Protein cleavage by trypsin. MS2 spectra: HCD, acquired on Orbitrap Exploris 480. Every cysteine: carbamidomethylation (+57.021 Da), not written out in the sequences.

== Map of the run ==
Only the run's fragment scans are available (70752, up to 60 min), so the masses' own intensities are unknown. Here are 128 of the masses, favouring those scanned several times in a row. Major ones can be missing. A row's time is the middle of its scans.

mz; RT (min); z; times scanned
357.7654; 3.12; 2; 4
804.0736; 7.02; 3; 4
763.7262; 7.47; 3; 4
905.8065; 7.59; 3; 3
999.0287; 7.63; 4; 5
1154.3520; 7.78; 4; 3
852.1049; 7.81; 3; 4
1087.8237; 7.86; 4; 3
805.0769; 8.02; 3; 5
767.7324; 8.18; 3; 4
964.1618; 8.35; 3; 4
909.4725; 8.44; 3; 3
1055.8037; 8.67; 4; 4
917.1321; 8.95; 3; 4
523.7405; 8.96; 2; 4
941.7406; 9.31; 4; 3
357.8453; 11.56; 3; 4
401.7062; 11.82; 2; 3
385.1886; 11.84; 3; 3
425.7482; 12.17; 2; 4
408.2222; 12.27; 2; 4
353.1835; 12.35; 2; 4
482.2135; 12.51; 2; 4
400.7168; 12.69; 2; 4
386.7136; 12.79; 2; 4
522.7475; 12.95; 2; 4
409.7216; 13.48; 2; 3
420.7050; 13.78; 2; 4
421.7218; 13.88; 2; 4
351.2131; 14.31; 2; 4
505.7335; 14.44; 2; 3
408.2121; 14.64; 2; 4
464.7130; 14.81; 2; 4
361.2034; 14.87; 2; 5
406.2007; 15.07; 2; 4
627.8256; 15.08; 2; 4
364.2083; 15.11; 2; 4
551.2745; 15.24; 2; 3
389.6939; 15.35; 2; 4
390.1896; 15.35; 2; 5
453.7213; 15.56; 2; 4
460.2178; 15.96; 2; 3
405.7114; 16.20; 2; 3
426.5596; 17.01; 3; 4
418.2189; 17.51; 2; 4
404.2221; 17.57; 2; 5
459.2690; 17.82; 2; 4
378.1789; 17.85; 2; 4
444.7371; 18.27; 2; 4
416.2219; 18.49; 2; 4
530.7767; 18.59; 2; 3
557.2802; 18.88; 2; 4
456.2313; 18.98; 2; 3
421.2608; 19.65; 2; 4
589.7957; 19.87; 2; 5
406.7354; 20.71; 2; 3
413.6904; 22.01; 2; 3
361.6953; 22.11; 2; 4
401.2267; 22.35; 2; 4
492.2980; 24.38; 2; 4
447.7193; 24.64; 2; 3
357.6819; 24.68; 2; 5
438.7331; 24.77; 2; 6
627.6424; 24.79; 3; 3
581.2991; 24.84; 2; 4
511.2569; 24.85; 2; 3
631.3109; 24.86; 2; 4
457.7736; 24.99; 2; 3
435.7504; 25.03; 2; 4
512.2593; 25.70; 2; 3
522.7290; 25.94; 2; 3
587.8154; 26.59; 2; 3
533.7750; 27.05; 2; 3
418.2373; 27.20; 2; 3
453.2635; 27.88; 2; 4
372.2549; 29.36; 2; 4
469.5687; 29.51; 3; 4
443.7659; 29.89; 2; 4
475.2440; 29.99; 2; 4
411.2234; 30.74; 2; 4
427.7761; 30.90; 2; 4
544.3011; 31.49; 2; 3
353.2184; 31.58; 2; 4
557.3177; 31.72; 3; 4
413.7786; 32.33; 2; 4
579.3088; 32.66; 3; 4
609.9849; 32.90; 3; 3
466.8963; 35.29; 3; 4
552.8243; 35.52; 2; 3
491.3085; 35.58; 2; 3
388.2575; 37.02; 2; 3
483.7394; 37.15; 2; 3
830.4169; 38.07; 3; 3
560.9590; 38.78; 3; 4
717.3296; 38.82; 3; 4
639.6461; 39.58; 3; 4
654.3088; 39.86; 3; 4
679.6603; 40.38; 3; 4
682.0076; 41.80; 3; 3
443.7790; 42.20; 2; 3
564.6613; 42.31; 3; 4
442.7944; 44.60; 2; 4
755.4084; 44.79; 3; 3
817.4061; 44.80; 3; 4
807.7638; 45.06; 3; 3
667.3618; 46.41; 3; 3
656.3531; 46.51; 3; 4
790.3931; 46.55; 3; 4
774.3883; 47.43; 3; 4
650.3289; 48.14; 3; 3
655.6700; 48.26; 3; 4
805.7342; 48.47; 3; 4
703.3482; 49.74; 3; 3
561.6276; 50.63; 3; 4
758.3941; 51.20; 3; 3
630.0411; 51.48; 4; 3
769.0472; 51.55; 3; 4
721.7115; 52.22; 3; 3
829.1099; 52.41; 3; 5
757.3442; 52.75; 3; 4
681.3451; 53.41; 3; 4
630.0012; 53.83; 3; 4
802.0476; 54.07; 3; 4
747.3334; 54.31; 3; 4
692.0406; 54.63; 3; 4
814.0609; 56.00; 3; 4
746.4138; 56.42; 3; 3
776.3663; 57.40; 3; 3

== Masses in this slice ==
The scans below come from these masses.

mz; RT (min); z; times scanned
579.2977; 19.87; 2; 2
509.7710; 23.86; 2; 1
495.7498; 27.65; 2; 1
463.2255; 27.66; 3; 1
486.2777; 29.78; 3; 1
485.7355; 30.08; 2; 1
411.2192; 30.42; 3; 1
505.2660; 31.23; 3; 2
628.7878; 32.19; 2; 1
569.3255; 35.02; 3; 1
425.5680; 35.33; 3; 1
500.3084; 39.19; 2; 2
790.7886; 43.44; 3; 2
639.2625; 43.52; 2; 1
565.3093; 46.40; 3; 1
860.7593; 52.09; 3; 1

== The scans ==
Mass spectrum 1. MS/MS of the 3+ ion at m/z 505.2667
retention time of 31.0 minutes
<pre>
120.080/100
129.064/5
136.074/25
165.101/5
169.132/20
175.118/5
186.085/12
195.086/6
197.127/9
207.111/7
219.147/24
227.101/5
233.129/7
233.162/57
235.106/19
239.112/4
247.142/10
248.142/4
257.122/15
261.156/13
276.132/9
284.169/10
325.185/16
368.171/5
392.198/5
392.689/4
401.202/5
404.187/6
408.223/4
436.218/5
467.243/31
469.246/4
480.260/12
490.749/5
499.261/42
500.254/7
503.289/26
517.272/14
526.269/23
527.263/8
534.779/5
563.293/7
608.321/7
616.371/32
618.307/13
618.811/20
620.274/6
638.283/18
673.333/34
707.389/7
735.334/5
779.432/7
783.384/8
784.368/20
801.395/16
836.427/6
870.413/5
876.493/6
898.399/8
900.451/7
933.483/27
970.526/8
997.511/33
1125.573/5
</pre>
Peak annotations: 284.169 y2 | 469.246 y4 | 526.269 y5 | 673.333 y6 | 801.395 y7 | 401.202 y7^2 | 900.451 y8 | 997.511 y9 | 499.261 y9^2 | 534.779 y10^2 | 1125.573 y11 | 563.293 y11^2 | 261.156 b2 | 517.272 b5 | 784.368 y7-NH3 | 392.689 y7-NH3^2 | 490.749 y9-NH3^2 | 618.811 y12-NH3^2 | 500.254 b5-NH3 | 233.162 a2 | 129.064 internal-GA | 169.132 internal-PV-CO | 186.085 internal-QG | 197.127 internal-PV | 257.122 internal-QGA | 276.132 internal-FQ | 325.185 internal-PVQ | 404.187 internal-FQGA | 120.080 imm(F)
Top candidate: LFQGAPVQFGGQHK
Reliability: 99%

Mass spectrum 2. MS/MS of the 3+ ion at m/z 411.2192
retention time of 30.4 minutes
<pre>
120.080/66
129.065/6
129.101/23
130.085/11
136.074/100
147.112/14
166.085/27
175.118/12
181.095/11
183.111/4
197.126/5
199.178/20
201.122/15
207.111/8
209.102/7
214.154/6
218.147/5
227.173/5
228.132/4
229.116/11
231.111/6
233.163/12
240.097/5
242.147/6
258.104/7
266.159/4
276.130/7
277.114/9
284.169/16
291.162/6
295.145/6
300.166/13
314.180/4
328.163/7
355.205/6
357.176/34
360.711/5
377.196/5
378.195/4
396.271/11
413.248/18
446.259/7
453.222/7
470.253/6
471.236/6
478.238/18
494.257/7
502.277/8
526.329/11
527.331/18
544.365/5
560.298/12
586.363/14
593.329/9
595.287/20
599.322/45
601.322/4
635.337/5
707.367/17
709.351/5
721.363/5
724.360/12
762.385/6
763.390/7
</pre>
Peak annotations: 147.112 y1 | 284.169 y2 | 355.205 y3 | 502.277 y4 | 599.322 y5 | 300.166 y5^2 | 762.385 y6 | 378.195 y9^3 | 229.116 b2 | 357.176 b3 | 470.253 b4 | 129.101 y1-H2O | 130.085 y1-NH3 | 266.159 y2-H2O | 201.122 a2 | 209.102 internal-AH | 214.154 internal-QL-CO | 240.097 internal-EQ-H2O | 242.147 internal-QL | 258.104 internal-EQ | 453.222 internal-PFAH | 120.080 imm(F) | 136.074 imm(Y)
Top candidate: VEQLYPFAHK
Reliability: 99%

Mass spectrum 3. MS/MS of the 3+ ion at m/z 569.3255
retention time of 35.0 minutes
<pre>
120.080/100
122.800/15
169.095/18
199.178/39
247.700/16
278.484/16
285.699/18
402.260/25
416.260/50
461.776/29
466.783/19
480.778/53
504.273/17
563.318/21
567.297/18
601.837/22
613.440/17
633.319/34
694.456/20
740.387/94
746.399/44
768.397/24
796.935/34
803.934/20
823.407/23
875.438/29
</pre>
Peak annotations: 504.273 y4 | 633.319 y5 | 746.399 y6 | 875.438 y7 | 740.387 y12^2 | 796.935 y13^2 | 694.456 b6 | 416.260 b7^2 | 480.778 b8^2 | 601.837 b10^2 | 199.178 a2 | 563.318 parent-H2O^3
Top candidate: LITRPIHELEELSR
Reliability: 99%

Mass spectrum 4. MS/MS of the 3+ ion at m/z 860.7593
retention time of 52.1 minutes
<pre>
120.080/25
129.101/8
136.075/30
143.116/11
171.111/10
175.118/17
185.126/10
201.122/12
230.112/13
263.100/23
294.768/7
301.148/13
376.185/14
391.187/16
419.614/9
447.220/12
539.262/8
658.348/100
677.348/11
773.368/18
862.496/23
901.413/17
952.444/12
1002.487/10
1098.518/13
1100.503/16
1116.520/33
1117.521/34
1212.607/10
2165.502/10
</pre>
Peak annotations: 175.118 y1 | 391.187 y3 | 658.348 y6 | 773.368 y7 | 1002.487 y9 | 1116.520 y10 | 263.100 b2 | 376.185 b3 | 447.220 b4 | 952.444 b8 | 1098.518 y10-H2O | 143.116 internal-GI-CO | 171.111 internal-GI | 185.126 internal-IA | 201.122 internal-VT | 230.112 internal-TQ | 301.148 internal-TQA | 120.080 imm(F) | 136.075 imm(Y) | 1117.521 y10 M+1
Top candidate: FDIALDNYVTQAINTQDPGISER
Reliability: 90%

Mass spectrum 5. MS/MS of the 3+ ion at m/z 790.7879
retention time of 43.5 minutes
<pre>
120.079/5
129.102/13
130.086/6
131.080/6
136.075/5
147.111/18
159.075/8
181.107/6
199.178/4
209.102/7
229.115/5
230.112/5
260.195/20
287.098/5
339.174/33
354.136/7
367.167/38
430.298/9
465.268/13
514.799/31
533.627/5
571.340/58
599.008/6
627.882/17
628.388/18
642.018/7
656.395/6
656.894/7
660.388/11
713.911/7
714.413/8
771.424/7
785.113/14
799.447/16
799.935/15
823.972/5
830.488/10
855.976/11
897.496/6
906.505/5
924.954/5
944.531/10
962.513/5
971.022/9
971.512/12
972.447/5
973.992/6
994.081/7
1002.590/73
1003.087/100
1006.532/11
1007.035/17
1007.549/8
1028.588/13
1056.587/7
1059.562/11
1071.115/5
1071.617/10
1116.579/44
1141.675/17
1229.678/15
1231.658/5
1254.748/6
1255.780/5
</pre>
Peak annotations: nothing assigned
Top candidate: unknown

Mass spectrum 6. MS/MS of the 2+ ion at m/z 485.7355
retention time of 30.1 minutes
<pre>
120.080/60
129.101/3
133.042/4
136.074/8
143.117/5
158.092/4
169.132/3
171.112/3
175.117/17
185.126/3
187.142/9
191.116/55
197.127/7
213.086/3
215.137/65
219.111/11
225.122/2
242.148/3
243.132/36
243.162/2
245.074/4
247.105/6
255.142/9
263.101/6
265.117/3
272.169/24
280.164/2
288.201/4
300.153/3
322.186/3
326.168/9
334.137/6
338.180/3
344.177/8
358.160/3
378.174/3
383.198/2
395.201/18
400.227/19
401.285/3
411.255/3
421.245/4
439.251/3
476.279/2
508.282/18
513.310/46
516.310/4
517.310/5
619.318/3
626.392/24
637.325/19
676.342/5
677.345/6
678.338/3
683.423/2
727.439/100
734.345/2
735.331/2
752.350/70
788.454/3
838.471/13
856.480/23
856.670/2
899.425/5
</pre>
Peak annotations: 175.117 y1 | 338.180 y2 | 395.201 y3 | 508.282 y4 | 637.325 y5 | 752.350 y6 | 899.425 y7 | 219.111 b2 | 334.137 b3 | 158.092 y1-NH3 | 378.174 y3-NH3 | 619.318 y5-H2O | 734.345 y6-H2O | 735.331 y6-NH3 | 191.116 a2 | 300.153 internal-ELG | 358.160 internal-DEL | 120.080 imm(F) | 136.074 imm(Y)
Top candidate: AFDELGYR
Reliability: 99%
Probable co-eluting peptide: LETLLQPR, charge 2, m/z 485.29; its peaks: 243.132 b2 | 272.169 y2 | 344.177 b3 | 400.227 y3 | 513.310 y4 | 626.392 y5 | 727.439 y6 | 856.480 y7

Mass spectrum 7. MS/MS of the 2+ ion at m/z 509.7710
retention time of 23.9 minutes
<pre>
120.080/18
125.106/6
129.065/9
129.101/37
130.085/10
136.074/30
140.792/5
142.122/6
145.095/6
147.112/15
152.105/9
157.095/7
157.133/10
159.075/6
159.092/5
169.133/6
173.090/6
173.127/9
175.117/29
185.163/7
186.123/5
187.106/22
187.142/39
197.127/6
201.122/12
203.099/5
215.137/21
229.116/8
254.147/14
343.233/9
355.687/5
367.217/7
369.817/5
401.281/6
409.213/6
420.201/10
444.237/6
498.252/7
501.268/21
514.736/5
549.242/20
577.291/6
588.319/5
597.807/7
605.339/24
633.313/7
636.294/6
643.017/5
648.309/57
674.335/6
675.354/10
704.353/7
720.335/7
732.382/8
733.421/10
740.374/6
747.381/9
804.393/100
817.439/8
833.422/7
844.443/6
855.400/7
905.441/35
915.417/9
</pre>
Peak annotations: 175.117 y1 | 420.201 y3 | 549.242 y4 | 648.309 y5 | 747.381 y6 | 804.393 y7 | 905.441 y8 | 215.137 b2 | 197.127 b2-H2O | 254.147 b3-H2O | 187.142 a2 | 129.101 internal-GV-CO | 157.095 internal-GV | 159.075 internal-TG | 201.122 internal-VE-CO | 229.116 internal-VE
Top candidate: LTGVVENMR
Reliability: 99%

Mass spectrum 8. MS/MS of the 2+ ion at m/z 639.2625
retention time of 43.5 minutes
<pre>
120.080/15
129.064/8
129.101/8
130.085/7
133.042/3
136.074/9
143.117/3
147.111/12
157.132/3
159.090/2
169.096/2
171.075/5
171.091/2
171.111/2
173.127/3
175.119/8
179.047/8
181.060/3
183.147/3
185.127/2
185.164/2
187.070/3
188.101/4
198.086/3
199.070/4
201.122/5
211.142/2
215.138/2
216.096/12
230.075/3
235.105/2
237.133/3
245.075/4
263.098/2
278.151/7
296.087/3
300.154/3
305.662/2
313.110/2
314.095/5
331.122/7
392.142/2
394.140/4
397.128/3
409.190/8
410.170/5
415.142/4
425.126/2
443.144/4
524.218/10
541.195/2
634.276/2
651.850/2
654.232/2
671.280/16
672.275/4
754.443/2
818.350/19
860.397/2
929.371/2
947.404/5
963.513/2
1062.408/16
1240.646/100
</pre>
Peak annotations: 147.111 y1 | 278.151 y2 | 409.190 y3 | 524.218 y4 | 671.280 y5 | 818.350 y6 | 1062.408 y8 | 216.096 b2 | 331.122 b3 | 129.101 y1-H2O | 130.085 y1-NH3 | 929.371 y7-H2O | 198.086 b2-H2O | 199.070 b2-NH3 | 313.110 b3-H2O | 314.095 b3-NH3 | 188.101 a2 | 392.142 internal-DEF | 394.140 internal-FDM | 410.170 internal-FFD | 120.080 imm(F)
Top candidate: TNDEFFDMMK
Reliability: 99%

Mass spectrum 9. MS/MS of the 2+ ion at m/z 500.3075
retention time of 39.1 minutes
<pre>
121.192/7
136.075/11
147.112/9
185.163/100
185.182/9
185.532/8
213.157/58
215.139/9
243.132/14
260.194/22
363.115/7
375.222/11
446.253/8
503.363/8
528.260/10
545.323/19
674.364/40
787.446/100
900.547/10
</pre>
Peak annotations: 147.112 y1 | 260.194 y2 | 375.222 y3 | 446.253 y4 | 545.323 y5 | 674.364 y6 | 787.446 y7 | 213.157 b2 | 185.163 a2 | 243.132 internal-LE
Top candidate: VLLEVADLK
Reliability: 99%

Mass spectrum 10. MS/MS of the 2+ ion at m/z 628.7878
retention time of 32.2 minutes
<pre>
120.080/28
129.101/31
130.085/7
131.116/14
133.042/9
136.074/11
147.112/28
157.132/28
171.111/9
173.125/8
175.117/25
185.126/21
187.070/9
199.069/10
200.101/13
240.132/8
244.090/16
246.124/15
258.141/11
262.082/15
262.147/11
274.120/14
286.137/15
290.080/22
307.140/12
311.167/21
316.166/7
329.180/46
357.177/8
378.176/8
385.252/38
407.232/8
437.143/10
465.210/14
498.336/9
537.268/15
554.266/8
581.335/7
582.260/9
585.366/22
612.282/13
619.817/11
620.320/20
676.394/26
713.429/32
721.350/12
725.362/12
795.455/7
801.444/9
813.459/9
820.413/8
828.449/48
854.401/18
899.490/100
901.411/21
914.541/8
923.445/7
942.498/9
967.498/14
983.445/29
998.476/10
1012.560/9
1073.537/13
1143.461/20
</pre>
Peak annotations: 147.112 y1 | 307.140 y2 | 378.176 y3 | 465.210 y4 | 612.282 y5 | 725.362 y6 | 854.401 y7 | 983.445 y8 | 1143.461 y9 | 274.120 b2 | 129.101 y1-H2O | 130.085 y1-NH3 | 246.124 a2 | 120.080 imm(F) | 133.042 imm(C(cam))
Top candidate: ICEELFSACK
Reliability: 99%

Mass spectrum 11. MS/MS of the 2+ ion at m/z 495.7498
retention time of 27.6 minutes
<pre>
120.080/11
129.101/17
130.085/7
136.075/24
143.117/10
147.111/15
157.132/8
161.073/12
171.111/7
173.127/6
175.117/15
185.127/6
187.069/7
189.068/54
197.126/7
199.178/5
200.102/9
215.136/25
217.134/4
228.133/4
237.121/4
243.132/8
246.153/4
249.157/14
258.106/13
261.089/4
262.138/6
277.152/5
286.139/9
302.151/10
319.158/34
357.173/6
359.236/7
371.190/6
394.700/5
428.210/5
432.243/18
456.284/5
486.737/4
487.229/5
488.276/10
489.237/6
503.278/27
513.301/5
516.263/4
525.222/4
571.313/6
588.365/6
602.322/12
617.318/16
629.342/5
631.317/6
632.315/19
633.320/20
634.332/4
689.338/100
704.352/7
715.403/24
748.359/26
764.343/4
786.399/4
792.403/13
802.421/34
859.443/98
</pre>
Peak annotations: 147.111 y1 | 262.138 y2 | 319.158 y3 | 432.243 y4 | 503.278 y5 | 632.315 y6 | 689.338 y7 | 802.421 y8 | 859.443 y9 | 189.068 b2 | 302.151 b3 | 129.101 y1-H2O | 130.085 y1-NH3 | 161.073 a2 | 486.737 parent-H2O^2 | 487.229 parent-NH3^2 | 143.117 internal-GL-CO | 157.132 internal-AI-CO | 171.111 internal-GL | 185.127 internal-AI | 187.069 internal-GE | 228.133 internal-GLG | 258.106 internal-GEA | 286.139 internal-IGD | 357.173 internal-GLGE | 371.190 internal-LGEA
Top candidate: MGLGEAIGDK
Reliability: 99%

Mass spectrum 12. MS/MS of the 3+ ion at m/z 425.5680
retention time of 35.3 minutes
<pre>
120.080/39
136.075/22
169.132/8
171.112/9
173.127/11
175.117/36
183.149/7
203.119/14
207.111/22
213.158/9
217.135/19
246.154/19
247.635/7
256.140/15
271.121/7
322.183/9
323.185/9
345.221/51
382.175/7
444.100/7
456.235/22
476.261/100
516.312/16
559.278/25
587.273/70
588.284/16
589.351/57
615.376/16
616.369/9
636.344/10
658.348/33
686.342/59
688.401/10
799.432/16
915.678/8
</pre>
Peak annotations: 175.117 y1 | 246.154 y2 | 345.221 y3 | 476.261 y4 | 456.235 b4 | 587.273 b5 | 686.342 b6 | 799.432 b7 | 271.121 b2-NH3 | 559.278 a5 | 658.348 a6 | 171.112 internal-VA | 213.158 internal-VL
Top candidate: MRPAMVLMVAR
Reliability: 99%

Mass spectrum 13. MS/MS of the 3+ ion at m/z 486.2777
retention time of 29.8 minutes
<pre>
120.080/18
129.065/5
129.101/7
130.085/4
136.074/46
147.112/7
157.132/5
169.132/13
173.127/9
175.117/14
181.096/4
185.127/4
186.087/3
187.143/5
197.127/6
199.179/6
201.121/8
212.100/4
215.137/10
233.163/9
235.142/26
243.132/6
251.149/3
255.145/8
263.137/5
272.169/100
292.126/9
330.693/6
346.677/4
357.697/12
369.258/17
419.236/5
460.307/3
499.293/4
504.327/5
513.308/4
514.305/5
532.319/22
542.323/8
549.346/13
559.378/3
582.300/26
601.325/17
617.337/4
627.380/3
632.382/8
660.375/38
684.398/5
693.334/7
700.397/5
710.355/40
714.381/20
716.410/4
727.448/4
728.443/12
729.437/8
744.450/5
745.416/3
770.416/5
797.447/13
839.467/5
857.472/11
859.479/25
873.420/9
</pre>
Peak annotations: 175.117 y1 | 272.169 y2 | 601.325 y5 | 700.397 y6 | 797.447 y7 | 369.258 b3 | 532.319 b4 | 660.375 b5 | 330.693 b5^2 | 255.145 y2-NH3 | 120.080 b2-NH3^2 | 514.305 b4-H2O | 839.467 b7-NH3 | 504.327 a4 | 632.382 a5 | 169.132 internal-PV-CO | 173.127 internal-VT-CO | 187.143 internal-TI-CO | 197.127 internal-PV | 201.121 internal-VT | 215.137 internal-TI | 292.126 internal-YQ | 136.074 imm(Y)
Top candidate: RVIYQPVTIDPR
Reliability: 90%

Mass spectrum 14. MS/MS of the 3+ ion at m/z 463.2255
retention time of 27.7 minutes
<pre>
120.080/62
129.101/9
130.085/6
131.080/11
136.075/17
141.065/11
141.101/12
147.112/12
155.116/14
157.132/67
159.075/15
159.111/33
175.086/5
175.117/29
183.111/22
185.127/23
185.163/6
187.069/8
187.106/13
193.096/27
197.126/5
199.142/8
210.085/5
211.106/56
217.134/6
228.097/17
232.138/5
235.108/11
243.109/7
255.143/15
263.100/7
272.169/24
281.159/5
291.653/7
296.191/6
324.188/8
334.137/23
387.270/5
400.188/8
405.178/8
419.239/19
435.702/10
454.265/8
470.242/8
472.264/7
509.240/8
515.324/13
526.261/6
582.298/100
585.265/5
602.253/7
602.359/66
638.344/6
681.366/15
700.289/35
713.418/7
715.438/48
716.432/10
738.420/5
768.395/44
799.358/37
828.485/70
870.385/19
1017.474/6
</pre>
Peak annotations: 175.117 y1 | 232.138 y2 | 470.242 y4 | 585.265 y5 | 700.289 y6 | 799.358 y7 | 400.188 y7^2 | 870.385 y8 | 435.702 y8^2 | 1017.474 y9 | 509.240 y9^2 | 185.127 b2 | 157.132 a2 | 334.137 internal-ADF | 120.080 imm(F)
Top candidate: AIADFAVDDTHGR
Reliability: 99%

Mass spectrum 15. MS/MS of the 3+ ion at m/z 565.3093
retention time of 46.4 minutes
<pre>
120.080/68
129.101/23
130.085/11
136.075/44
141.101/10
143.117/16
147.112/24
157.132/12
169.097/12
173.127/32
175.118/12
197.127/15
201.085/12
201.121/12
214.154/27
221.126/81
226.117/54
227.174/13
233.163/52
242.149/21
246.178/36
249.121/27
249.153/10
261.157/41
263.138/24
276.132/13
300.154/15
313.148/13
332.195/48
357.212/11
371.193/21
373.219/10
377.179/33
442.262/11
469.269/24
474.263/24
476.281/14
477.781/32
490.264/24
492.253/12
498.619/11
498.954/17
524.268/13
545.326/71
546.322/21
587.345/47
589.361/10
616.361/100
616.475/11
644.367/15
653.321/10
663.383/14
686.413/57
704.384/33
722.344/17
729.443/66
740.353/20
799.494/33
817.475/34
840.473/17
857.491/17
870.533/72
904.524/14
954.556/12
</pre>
Peak annotations: 147.112 y1 | 246.178 y2 | 545.326 y5 | 616.361 y6 | 729.443 y7 | 857.491 y8 | 954.556 y9 | 477.781 y9^2 | 249.121 b2 | 377.179 b3 | 490.264 b4 | 653.321 b5 | 740.353 b6 | 129.101 y1-H2O | 130.085 y1-NH3 | 357.212 y3-H2O | 840.473 y8-NH3 | 469.269 y9-NH3^2 | 722.344 b6-H2O | 221.126 a2 | 214.154 internal-QL-CO | 226.117 internal-PQ | 242.149 internal-QL | 276.132 internal-FQ | 300.154 internal-GIE | 313.148 internal-SPQ | 120.080 imm(F) | 136.075 imm(Y)
Top candidate: TFQLYSPQIAGIEVK
Reliability: 99%

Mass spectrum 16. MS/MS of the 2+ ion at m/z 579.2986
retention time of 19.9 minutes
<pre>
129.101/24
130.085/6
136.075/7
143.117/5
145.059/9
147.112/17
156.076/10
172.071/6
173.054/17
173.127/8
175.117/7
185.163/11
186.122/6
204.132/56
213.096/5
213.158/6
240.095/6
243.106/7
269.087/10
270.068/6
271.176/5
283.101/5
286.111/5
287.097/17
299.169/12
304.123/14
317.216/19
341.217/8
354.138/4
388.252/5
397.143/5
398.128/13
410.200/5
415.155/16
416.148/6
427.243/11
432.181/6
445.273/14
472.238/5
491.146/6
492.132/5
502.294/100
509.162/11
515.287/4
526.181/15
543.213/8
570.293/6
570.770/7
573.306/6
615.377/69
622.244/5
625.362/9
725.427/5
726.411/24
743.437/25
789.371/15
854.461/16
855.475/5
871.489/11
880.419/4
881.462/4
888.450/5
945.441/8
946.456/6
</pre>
Peak annotations: 147.112 y1 | 204.132 y2 | 317.216 y3 | 388.252 y4 | 445.273 y5 | 502.294 y6 | 615.377 y7 | 743.437 y8 | 871.489 y9 | 173.054 b2 | 287.097 b3 | 415.155 b4 | 543.213 b5 | 129.101 y1-H2O | 130.085 y1-NH3 | 186.122 y2-H2O | 726.411 y8-NH3 | 854.461 y9-NH3 | 269.087 b3-H2O | 270.068 b3-NH3 | 397.143 b4-H2O | 398.128 b4-NH3 | 526.181 b5-NH3 | 145.059 a2 | 570.293 parent-H2O^2 | 172.071 internal-GN | 243.106 internal-NQ | 299.169 internal-QIG
Top candidate: DGNQQIGGALGK
Reliability: 99%

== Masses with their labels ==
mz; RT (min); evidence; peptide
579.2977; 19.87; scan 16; DGNQQIGGALGK
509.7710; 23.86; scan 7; LTGVVENMR
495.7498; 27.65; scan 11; MGLGEAIGDK
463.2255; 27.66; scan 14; AIADFAVDDTHGR
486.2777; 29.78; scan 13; RVIYQPVTIDPR
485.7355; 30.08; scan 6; AFDELGYR
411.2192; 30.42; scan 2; VEQLYPFAHK
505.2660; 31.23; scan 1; LFQGAPVQFGGQHK
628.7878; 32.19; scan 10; ICEELFSACK
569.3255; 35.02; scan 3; LITRPIHELEELSR
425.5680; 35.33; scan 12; MRPAMVLMVAR
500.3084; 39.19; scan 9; VLLEVADLK
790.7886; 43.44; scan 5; unassigned
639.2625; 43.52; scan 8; TNDEFFDMMK
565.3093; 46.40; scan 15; TFQLYSPQIAGIEVK
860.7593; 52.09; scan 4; FDIALDNYVTQAINTQDPGISER